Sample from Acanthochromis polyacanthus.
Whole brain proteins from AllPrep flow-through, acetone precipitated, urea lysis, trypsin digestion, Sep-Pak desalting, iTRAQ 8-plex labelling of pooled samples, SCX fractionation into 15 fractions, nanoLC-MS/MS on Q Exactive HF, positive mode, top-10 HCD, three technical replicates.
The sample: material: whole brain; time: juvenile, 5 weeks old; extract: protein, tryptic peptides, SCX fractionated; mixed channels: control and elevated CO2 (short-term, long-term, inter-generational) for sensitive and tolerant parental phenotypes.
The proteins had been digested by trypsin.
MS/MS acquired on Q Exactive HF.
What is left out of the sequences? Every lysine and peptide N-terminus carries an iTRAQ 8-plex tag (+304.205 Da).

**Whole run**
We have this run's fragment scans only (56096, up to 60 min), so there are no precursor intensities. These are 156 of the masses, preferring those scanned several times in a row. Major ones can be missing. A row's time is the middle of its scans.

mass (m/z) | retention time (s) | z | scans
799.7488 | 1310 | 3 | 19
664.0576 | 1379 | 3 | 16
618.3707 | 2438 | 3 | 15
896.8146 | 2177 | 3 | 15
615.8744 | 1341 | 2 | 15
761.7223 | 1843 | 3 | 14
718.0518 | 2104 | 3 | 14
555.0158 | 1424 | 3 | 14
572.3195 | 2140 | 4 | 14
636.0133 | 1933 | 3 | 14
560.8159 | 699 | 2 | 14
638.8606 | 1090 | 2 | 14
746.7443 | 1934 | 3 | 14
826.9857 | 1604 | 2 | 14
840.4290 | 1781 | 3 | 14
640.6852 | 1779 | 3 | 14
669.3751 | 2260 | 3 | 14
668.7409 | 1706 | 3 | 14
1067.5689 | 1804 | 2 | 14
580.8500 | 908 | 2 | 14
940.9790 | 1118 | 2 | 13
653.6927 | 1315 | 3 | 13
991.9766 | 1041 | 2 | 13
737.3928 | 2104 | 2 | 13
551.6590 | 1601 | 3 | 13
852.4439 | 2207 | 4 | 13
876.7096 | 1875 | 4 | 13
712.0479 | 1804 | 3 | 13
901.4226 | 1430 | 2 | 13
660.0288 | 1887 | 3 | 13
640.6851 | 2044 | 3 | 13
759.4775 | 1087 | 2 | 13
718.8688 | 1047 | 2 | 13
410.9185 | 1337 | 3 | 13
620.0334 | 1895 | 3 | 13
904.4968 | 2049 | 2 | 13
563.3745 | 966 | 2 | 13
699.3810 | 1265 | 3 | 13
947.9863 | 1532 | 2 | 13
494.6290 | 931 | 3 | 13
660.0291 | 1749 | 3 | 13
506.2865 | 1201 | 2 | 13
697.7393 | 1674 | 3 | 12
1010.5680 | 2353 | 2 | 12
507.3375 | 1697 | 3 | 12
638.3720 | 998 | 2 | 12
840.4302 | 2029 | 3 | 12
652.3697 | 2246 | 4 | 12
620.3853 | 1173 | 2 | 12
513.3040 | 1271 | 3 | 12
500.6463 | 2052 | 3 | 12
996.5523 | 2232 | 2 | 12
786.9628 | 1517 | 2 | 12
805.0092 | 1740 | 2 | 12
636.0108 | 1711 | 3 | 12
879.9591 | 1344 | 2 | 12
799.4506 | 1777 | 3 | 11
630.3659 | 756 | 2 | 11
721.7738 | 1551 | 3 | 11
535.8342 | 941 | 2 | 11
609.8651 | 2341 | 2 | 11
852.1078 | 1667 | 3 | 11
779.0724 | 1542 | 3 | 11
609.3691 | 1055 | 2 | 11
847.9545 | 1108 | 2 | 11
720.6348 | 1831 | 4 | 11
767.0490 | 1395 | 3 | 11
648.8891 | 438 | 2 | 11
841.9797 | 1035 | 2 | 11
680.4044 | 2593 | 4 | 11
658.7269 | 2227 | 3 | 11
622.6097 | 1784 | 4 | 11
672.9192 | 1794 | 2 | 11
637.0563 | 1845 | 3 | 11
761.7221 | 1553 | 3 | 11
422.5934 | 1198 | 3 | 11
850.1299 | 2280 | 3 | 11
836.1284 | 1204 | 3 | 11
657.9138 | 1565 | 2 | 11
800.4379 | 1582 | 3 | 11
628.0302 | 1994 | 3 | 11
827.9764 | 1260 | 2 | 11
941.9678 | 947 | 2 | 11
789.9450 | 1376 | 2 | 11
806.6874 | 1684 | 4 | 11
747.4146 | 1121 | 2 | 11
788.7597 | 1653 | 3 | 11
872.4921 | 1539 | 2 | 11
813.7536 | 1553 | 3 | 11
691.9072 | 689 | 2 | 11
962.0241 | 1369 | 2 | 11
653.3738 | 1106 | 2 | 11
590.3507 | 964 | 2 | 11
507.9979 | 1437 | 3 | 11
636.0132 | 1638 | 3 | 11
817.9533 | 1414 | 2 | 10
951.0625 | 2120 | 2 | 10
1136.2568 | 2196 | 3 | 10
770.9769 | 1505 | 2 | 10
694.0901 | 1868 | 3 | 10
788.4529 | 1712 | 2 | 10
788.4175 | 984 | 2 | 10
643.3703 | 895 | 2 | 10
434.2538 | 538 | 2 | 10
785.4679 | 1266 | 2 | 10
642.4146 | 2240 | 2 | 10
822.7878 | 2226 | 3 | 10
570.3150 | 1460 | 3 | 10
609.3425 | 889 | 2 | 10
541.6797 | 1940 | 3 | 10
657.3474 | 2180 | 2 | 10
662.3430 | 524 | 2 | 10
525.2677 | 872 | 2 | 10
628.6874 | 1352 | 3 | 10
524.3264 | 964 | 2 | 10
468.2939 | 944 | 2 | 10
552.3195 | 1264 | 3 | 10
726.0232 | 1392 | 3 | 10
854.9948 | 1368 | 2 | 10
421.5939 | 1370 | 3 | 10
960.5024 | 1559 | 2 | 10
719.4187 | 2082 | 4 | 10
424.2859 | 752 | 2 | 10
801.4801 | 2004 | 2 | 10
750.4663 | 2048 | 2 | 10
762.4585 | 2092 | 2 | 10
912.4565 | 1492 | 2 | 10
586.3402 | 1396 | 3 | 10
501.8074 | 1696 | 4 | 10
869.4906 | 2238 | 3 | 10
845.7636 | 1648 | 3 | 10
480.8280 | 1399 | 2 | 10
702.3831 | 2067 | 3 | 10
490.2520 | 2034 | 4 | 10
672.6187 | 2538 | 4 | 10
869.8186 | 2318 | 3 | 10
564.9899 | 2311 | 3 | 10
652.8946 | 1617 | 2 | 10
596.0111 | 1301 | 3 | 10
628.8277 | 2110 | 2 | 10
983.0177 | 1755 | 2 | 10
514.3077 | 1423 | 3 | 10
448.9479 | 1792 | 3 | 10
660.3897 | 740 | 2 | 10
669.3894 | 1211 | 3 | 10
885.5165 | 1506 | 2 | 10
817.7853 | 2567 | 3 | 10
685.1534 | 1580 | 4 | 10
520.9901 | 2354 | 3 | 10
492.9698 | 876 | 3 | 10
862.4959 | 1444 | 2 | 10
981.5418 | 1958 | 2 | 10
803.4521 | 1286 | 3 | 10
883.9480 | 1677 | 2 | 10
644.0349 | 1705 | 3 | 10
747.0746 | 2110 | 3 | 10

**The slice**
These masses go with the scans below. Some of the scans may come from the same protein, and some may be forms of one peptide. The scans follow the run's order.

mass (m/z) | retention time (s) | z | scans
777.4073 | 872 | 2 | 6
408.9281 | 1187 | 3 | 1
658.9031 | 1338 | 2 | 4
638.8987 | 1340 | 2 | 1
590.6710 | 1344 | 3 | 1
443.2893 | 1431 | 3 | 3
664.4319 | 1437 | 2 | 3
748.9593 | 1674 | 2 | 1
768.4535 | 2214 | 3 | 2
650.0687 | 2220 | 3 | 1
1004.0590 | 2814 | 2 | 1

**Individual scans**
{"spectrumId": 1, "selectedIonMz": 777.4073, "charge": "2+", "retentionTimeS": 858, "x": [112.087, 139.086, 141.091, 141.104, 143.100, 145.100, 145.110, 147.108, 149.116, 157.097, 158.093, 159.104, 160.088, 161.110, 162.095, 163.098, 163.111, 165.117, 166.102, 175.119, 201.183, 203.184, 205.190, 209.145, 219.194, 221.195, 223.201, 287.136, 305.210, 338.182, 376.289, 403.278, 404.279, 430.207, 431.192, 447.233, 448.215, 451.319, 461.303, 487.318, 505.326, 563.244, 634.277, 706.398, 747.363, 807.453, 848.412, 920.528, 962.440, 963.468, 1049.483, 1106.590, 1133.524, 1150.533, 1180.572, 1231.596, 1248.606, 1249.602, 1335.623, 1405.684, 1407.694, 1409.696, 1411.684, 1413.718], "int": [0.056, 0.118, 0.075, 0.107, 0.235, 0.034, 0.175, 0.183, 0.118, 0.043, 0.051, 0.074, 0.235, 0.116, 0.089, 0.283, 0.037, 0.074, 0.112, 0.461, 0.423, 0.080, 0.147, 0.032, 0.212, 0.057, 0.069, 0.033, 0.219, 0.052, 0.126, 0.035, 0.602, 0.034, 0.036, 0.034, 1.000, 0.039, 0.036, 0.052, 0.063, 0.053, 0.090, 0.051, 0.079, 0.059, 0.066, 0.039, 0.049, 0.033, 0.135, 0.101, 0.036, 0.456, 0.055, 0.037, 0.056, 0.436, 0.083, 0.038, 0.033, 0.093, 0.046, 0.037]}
Matched peaks: 112.087 = imm R-17; 158.093 = y1-17; 175.119 = y1; 287.136 = y2-17; 305.210 = intact tag; 376.289 = a1; 404.279 = b1; 430.207 = y4-18; 431.192 = y4-17; 448.215 = y4; 487.318 = b2-18; 505.326 = b2; 563.244 = y5; 634.277 = y6; 706.398 = b4; 747.363 = y7; 807.453 = b5; 848.412 = y8; 920.528 = b6; 962.440 = y9; 1049.483 = y10; 1106.590 = b8; 1133.524 = y11-17; 1150.533 = y11
Leading candidate: VTSNTLADGSER
ID confidence: very high, 99%
Protein: Sodium/potassium-transporting ATPase subunit beta (A0A3Q1G4R5)

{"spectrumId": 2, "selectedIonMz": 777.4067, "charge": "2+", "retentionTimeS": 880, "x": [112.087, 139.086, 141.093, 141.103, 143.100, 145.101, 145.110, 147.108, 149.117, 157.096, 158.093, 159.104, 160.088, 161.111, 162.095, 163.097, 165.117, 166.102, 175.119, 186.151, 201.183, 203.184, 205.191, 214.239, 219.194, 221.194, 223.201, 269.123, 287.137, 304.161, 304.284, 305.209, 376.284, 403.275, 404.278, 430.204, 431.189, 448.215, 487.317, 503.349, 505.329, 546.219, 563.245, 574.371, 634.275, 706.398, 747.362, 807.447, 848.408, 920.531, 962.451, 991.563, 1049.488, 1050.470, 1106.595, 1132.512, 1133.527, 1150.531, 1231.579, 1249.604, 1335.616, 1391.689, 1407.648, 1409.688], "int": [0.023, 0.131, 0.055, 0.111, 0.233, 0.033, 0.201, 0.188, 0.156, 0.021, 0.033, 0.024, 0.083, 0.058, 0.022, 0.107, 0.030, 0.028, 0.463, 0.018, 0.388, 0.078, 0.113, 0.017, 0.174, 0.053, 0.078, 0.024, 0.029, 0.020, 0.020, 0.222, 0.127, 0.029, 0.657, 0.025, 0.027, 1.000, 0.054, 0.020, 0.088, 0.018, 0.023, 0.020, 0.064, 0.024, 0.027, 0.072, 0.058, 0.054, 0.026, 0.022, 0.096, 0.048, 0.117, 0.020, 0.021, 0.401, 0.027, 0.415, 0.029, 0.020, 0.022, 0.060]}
The same precursor as scan 1 and at about the same time. Recurring here: scan 1's y4, y5, y6, y7, y8, y9, y10 and y11.
Matched peaks: 112.087 = imm R-17; 158.093 = y1-17; 175.119 = y1; 287.137 = y2-17; 304.161 = y2; 305.209 = intact tag; 376.284 = a1; 404.278 = b1; 430.204 = y4-18; 431.189 = y4-17; 448.215 = y4; 487.317 = b2-18; 505.329 = b2; 546.219 = y5-17; 563.245 = y5; 634.275 = y6; 706.398 = b4; 747.362 = y7; 807.447 = b5; 848.408 = y8; 920.531 = b6; 962.451 = y9; 991.563 = b7; 1049.488 = y10; 1106.595 = b8; 1132.512 = y11-18; 1150.531 = y11
Leading candidate: VTSNTLADGSER
ID confidence: very high, 99%
Protein: Sodium/potassium-transporting ATPase subunit beta (A0A3Q1G4R5)

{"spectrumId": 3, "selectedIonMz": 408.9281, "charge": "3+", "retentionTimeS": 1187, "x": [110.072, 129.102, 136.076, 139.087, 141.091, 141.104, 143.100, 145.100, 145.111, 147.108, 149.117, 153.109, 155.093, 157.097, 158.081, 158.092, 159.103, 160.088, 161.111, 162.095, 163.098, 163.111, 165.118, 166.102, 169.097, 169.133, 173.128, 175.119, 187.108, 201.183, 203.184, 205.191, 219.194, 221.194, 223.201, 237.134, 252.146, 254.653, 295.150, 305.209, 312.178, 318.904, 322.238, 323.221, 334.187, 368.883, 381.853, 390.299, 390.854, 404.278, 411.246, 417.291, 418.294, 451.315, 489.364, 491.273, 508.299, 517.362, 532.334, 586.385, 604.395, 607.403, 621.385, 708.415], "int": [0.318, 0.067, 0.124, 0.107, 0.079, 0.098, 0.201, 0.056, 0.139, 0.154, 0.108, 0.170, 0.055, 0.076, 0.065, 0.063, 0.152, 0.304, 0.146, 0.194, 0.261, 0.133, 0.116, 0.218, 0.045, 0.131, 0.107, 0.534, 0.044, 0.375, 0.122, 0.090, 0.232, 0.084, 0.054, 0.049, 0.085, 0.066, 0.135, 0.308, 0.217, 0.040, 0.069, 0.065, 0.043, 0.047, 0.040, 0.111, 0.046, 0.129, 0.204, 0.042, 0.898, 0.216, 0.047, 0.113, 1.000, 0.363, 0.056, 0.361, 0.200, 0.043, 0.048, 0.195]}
Matched peaks: 110.072 = imm H; 158.092 = y1-17; 169.097 = internal VS-18; 175.119 = y1; 187.108 = internal VS; 237.134 = internal VH; 254.653 = y4^2; 295.150 = y2-17; 312.178 = y2; 334.187 = internal PVH; 390.299 = a1; 411.246 = y3; 418.294 = b1; 491.273 = y4-17; 508.299 = y4; 517.362 = b2; 586.385 = b3-18; 604.395 = b3; 621.385 = y5; 708.415 = y6
Leading candidate: LVSLPVHR
ID confidence: very high, 99%
Protein: Si:dkey-191g9.7 (A0A3Q1FYP9)

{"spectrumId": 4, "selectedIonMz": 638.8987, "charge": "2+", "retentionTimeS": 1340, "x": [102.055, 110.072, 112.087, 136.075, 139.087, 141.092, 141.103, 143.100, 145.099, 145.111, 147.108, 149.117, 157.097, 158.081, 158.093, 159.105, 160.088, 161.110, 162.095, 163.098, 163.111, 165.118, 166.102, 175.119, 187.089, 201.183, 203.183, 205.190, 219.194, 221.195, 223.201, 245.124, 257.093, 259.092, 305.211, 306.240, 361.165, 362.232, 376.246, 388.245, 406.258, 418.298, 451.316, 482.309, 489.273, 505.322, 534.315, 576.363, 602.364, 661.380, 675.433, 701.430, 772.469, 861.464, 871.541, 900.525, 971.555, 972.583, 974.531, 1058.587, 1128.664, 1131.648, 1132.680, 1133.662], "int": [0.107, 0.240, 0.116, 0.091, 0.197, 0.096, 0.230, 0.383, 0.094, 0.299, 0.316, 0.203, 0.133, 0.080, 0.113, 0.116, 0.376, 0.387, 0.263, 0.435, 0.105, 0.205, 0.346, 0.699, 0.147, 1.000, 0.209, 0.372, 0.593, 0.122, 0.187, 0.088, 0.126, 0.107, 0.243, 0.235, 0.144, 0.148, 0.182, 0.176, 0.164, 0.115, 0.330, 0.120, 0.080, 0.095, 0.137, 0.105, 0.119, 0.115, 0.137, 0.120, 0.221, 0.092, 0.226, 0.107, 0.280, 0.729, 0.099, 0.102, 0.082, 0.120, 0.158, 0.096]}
Matched peaks: 112.087 = imm R-17; 158.093 = y1-17; 175.119 = y1; 245.124 = y2-17; 305.211 = intact tag; 406.258 = b1; 489.273 = y5; 505.322 = b2; 576.363 = b3; 602.364 = y6; 675.433 = b4; 701.430 = y7; 772.469 = y8; 871.541 = y9
Leading candidate: TVAVIGGISR
ID confidence: very high, 99%
Protein: Probable ATP-dependent RNA helicase DDX23 (A0A3Q1EDN4)

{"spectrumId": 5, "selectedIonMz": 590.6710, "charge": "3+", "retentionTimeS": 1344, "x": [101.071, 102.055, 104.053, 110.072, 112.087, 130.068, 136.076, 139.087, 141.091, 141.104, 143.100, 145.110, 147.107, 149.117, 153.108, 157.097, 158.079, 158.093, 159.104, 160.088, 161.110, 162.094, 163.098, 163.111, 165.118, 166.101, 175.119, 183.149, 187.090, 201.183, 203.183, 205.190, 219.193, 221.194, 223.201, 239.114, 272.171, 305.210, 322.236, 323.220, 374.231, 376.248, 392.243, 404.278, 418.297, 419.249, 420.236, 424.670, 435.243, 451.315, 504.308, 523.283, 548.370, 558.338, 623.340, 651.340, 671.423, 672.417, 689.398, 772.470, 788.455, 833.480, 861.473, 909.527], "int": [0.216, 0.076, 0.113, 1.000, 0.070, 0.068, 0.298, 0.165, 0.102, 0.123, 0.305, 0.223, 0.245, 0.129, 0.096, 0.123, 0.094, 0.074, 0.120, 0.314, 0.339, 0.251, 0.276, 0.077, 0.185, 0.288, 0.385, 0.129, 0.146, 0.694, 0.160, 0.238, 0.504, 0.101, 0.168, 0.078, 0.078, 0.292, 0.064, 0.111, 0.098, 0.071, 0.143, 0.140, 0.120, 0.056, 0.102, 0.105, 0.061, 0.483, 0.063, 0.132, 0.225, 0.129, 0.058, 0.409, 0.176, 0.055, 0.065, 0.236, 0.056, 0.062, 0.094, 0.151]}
Matched peaks: 101.071 = imm Q; 104.053 = imm M; 110.072 = imm H; 112.087 = imm R-17; 158.093 = y1-17; 175.119 = y1; 305.210 = intact tag; 392.243 = b1; 523.283 = b2; 558.338 = y5; 623.340 = a3; 651.340 = b3; 671.423 = y6; 772.470 = y7; 861.473 = b5; 909.527 = y8
Leading candidate: SMQPIHTLAAQIR
ID confidence: very high, 99%
Protein: BLOC-1 related complex subunit 6 (A0A3Q1H4R7)

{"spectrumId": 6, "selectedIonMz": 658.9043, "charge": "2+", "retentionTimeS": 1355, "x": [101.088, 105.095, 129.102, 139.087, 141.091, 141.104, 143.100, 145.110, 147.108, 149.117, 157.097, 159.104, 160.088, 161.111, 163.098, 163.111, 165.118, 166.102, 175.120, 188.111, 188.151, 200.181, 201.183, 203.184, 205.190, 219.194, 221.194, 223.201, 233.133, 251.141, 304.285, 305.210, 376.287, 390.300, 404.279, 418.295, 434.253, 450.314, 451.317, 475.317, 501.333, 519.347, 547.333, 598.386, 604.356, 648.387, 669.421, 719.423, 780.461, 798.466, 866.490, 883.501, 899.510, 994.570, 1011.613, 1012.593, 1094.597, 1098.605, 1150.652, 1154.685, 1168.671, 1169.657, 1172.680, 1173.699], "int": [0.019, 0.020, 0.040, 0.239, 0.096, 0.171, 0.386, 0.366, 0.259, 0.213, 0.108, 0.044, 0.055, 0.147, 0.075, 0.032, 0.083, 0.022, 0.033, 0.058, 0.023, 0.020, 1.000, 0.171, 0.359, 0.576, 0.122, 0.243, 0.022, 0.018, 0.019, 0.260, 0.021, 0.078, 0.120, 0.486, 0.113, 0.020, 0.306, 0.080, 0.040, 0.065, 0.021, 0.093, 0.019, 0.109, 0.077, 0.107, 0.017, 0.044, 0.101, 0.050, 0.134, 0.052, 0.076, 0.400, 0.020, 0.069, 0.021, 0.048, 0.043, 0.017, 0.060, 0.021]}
Matched peaks: none made
Leading candidate: not identified

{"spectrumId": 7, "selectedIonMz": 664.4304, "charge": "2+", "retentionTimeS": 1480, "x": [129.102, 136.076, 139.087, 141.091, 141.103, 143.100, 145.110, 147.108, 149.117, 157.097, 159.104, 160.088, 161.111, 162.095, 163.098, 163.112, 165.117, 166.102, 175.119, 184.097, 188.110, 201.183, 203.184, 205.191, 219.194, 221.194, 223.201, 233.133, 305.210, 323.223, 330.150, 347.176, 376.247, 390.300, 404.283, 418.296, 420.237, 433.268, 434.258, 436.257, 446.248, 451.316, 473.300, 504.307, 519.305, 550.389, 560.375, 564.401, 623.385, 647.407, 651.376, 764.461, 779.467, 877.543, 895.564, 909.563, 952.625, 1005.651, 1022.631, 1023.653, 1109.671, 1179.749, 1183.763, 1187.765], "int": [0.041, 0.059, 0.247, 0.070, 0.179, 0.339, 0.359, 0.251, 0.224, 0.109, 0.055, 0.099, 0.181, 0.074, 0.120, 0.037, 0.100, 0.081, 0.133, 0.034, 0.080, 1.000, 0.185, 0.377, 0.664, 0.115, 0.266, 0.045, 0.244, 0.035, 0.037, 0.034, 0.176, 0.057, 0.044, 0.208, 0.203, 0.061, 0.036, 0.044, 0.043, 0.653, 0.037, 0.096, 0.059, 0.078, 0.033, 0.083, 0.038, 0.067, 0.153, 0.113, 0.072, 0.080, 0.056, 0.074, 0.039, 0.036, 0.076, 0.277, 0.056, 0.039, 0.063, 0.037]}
Matched peaks: 305.210 = intact tag; 376.247 = b1; 433.268 = b2; 451.316 = y1; 504.307 = b3; 564.401 = y2; 623.385 = a4; 651.376 = b4; 764.461 = b5; 877.543 = b6; 952.625 = y6
Leading candidate: AGAFILK
ID confidence: very high, 99%
Protein: Beta-glucuronidase (A0A3Q1EI76)

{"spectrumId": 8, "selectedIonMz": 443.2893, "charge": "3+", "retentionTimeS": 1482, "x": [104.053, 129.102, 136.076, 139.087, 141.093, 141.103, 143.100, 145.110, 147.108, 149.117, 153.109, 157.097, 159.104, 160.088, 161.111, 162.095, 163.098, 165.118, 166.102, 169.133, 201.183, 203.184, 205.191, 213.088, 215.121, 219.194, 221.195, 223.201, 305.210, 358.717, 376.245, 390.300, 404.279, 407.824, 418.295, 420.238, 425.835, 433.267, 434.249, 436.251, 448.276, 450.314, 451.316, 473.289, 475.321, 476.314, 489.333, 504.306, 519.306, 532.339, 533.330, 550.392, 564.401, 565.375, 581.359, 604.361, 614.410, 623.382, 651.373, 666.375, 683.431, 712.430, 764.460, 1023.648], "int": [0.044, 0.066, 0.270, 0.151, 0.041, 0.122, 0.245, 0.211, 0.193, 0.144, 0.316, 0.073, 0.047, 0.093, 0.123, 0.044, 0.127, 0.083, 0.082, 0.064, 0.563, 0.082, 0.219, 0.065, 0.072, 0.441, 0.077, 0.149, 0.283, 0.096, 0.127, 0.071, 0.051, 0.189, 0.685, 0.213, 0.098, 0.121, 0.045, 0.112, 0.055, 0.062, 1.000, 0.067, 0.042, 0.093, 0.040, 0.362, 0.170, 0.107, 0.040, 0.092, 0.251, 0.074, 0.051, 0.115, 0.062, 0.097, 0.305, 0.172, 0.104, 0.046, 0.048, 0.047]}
Same neutral mass as scan 7, at another charge and at about the same time. The peaks in common include that scan's b1, b2, b3, b4, b5, y1 and y2.
Matched peaks: 305.210 = intact tag; 376.245 = b1; 433.267 = b2; 451.316 = y1; 476.314 = a3; 504.306 = b3; 564.401 = y2; 623.382 = a4; 651.373 = b4; 764.460 = b5
Leading candidate: AGAFILK
ID confidence: very high, 99%
Protein: Beta-glucuronidase (A0A3Q1EI76)

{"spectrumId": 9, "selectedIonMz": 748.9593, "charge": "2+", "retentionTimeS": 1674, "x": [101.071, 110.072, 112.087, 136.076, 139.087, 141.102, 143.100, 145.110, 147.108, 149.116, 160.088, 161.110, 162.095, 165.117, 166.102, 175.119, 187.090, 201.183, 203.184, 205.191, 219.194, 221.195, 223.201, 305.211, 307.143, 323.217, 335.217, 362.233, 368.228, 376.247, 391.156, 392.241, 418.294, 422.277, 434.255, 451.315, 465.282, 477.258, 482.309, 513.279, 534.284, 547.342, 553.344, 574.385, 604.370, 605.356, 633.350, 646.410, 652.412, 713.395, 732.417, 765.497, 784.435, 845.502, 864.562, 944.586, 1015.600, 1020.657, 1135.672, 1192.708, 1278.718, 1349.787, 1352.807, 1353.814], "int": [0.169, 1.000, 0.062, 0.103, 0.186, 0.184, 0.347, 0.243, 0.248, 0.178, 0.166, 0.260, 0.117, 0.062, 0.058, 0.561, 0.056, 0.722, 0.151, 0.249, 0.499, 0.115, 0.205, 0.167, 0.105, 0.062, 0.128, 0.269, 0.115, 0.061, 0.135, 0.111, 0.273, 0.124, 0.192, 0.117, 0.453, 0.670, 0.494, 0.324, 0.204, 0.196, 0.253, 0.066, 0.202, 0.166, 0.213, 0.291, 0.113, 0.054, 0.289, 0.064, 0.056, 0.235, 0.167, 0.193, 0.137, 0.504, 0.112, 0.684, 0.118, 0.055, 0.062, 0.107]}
Matched peaks: 112.087 = imm R-17; 175.119 = y1; 305.211 = intact tag; 362.233 = b1; 368.228 = y3-17; 465.282 = y4-17; 477.258 = b2; 482.309 = y4; 534.284 = b3; 553.344 = y5; 605.356 = a4; 633.350 = b4; 652.412 = y6; 732.417 = b5; 765.497 = y7; 845.502 = b6; 864.562 = y8; 944.586 = b7; 1015.600 = b8; 1020.657 = y10; 1135.672 = y11
Leading candidate: GDGVVLVAPPLR
ID confidence: very high, 99%
Protein: U6 snRNA-associated Sm-like protein LSm3 (A0A3Q1FDG1)

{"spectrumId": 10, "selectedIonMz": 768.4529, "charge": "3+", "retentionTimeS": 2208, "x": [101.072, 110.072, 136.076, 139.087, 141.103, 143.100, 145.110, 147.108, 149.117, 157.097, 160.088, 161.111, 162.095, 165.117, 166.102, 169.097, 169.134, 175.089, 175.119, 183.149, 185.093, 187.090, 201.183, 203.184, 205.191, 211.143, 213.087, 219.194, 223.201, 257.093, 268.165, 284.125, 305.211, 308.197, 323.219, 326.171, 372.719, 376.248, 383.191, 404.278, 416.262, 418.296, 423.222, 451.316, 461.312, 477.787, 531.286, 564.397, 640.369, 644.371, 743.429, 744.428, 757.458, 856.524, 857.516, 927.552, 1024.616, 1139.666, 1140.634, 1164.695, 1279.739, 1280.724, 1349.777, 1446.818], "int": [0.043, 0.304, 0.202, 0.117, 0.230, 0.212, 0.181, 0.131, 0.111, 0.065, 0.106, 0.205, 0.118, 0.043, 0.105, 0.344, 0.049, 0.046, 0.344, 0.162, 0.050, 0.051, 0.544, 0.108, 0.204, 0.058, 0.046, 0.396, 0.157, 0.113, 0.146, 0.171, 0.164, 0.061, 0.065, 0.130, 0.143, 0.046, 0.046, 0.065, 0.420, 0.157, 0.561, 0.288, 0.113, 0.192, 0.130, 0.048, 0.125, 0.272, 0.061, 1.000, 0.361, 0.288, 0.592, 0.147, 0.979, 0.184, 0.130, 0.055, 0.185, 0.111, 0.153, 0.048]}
Matched peaks: 101.072 = imm Q; 141.103 = internal PA-28; 169.097 = internal PA; 175.119 = y1; 183.149 = internal IP-28; 185.093 = internal DP-28; 211.143 = internal IP; 213.087 = internal DP; 268.165 = internal PAV; 284.125 = internal PAD; 305.211 = intact tag; 308.197 = internal IPP; 326.171 = internal DIP; 372.719 = b4^2; 383.191 = internal DPAV; 416.262 = y3; 423.222 = internal DIPP; 461.312 = b1; 477.787 = b6^2; 531.286 = y4; 640.369 = b9^2; 644.371 = y5; 744.428 = b4; 757.458 = y6; 856.524 = y7; 857.516 = b5; 927.552 = y8; 1024.616 = y9; 1164.695 = b8; 1279.739 = b9; 1349.777 = y12; 1446.818 = y13
Leading candidate: RPADIPPIDPAVLLDLQR
ID confidence: very high, 99%
Protein: BLOC-1 related complex subunit 6 (A0A3Q1H4R7)

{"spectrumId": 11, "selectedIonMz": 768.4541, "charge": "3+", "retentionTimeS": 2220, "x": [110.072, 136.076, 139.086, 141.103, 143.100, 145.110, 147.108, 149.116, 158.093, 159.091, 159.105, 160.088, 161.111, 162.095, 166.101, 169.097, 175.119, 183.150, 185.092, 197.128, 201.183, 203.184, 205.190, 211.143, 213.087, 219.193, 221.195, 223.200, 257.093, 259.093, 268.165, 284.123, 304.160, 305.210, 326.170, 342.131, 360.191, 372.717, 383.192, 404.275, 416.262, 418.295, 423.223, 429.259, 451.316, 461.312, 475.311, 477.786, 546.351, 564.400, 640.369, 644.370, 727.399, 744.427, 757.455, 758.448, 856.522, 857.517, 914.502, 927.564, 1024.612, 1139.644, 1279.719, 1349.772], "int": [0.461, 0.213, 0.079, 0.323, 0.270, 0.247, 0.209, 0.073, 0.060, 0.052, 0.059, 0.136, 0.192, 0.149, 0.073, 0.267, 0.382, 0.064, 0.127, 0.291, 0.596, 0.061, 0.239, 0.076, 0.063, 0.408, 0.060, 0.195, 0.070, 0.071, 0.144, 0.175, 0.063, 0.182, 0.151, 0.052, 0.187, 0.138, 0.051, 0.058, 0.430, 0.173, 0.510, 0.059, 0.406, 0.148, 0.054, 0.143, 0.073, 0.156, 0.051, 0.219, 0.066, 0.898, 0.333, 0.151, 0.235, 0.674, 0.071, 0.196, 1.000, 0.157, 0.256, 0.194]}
Same precursor as scan 10 and at about the same time. The peaks in common include scan 10's y1, y3, y5, y6, y7, y8, y9 and y12.
Matched peaks: 141.103 = internal PA-28; 158.093 = y1-17; 169.097 = internal PA; 175.119 = y1; 183.150 = internal IP-28; 185.092 = internal DP-28; 211.143 = internal IP; 213.087 = internal DP; 268.165 = internal PAV; 284.123 = internal PAD; 305.210 = intact tag; 326.170 = internal DIP; 372.717 = b4^2; 383.192 = internal DPAV; 416.262 = y3; 423.223 = internal DIPP; 429.259 = b5^2; 461.312 = b1; 477.786 = b6^2; 640.369 = b9^2; 644.370 = y5; 727.399 = b4-17; 744.427 = b4; 757.455 = y6; 856.522 = y7; 857.517 = b5; 927.564 = y8; 1024.612 = y9; 1139.644 = y10; 1279.719 = b9; 1349.772 = y12
Leading candidate: RPADIPPIDPAVLLDLQR
ID confidence: very high, 99%
Protein: BLOC-1 related complex subunit 6 (A0A3Q1H4R7)

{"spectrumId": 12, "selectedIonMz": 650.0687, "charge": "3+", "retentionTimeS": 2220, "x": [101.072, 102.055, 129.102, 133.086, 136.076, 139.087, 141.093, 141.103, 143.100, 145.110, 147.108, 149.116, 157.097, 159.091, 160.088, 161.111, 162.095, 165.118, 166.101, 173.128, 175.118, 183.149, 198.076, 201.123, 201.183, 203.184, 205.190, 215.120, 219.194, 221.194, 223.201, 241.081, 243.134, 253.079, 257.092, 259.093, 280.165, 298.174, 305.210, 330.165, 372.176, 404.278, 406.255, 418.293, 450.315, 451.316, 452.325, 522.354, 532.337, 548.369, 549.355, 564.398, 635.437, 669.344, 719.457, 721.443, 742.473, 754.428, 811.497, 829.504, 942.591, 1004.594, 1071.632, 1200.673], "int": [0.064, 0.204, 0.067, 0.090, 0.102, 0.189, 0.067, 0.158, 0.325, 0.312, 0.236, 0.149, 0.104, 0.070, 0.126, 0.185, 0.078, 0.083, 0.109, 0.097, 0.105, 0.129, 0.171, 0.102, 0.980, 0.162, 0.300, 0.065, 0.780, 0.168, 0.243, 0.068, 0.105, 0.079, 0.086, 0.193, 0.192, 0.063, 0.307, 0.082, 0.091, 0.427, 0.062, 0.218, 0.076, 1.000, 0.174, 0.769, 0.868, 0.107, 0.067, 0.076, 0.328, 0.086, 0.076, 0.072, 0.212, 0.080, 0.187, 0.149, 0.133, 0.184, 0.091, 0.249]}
Matched peaks: 101.072 = imm Q; 102.055 = imm E; 280.165 = internal PLS-18; 298.174 = internal PLS; 305.210 = intact tag; 330.165 = internal SLE; 372.176 = internal LEE; 404.278 = b1; 451.316 = y1; 522.354 = y2; 532.337 = b2; 635.437 = y3; 669.344 = internal PLSLEE; 742.473 = b4; 811.497 = b5-18; 829.504 = b5; 942.591 = b6; 1071.632 = b7; 1200.673 = b8
Leading candidate: VQPLSLEELLAK
ID confidence: very high, 99%
Protein: Probable ATP-dependent RNA helicase DDX23 (A0A3Q1EDN4)

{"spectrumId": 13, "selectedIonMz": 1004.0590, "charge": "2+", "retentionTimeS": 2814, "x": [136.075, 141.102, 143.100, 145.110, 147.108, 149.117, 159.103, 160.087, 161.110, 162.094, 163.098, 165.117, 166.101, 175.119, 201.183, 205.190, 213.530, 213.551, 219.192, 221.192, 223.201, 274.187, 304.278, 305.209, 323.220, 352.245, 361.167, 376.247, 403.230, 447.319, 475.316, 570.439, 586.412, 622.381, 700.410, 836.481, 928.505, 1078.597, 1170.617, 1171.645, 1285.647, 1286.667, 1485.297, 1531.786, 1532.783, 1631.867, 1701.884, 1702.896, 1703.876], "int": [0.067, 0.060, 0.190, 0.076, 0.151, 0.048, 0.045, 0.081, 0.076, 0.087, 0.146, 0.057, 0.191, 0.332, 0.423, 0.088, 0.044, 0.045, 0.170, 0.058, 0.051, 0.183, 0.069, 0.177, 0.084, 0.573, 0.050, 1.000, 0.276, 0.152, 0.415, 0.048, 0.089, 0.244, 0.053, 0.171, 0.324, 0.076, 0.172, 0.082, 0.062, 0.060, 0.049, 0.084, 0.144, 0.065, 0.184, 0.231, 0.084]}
Matched peaks: none made
Leading candidate: no confident match

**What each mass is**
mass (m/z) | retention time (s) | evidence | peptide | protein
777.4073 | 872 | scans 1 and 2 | VTSNTLADGSER | Sodium/potassium-transporting ATPase subunit beta (A0A3Q1G4R5)
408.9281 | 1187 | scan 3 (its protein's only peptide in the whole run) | LVSLPVHR | Si:dkey-191g9.7 (A0A3Q1FYP9) (rests on one peptide)
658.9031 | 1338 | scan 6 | unknown | -
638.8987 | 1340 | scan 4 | TVAVIGGISR | Probable ATP-dependent RNA helicase DDX23 (A0A3Q1EDN4)
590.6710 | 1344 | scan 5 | SMQPIHTLAAQIR | BLOC-1 related complex subunit 6 (A0A3Q1H4R7)
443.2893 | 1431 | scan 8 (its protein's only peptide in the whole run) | AGAFILK | Beta-glucuronidase (A0A3Q1EI76) (rests on one peptide)
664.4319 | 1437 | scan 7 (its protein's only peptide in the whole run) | AGAFILK | Beta-glucuronidase (A0A3Q1EI76) (rests on one peptide)
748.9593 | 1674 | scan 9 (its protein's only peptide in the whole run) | GDGVVLVAPPLR | U6 snRNA-associated Sm-like protein LSm3 (A0A3Q1FDG1) (rests on one peptide)
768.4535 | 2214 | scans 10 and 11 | RPADIPPIDPAVLLDLQR | BLOC-1 related complex subunit 6 (A0A3Q1H4R7)
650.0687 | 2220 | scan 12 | VQPLSLEELLAK | Probable ATP-dependent RNA helicase DDX23 (A0A3Q1EDN4)
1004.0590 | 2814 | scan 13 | unknown | -

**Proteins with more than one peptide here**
- Scans 4 and 12: 2 peptides of Probable ATP-dependent RNA helicase DDX23 (A0A3Q1EDN4). These scans cover residues 125-136 and 485-494 of its 806 residues.
- Scans 5, 10 and 11: 2 peptides of BLOC-1 related complex subunit 6 (A0A3Q1H4R7). These scans cover residues 334-351 and 416-428 of its 442 residues.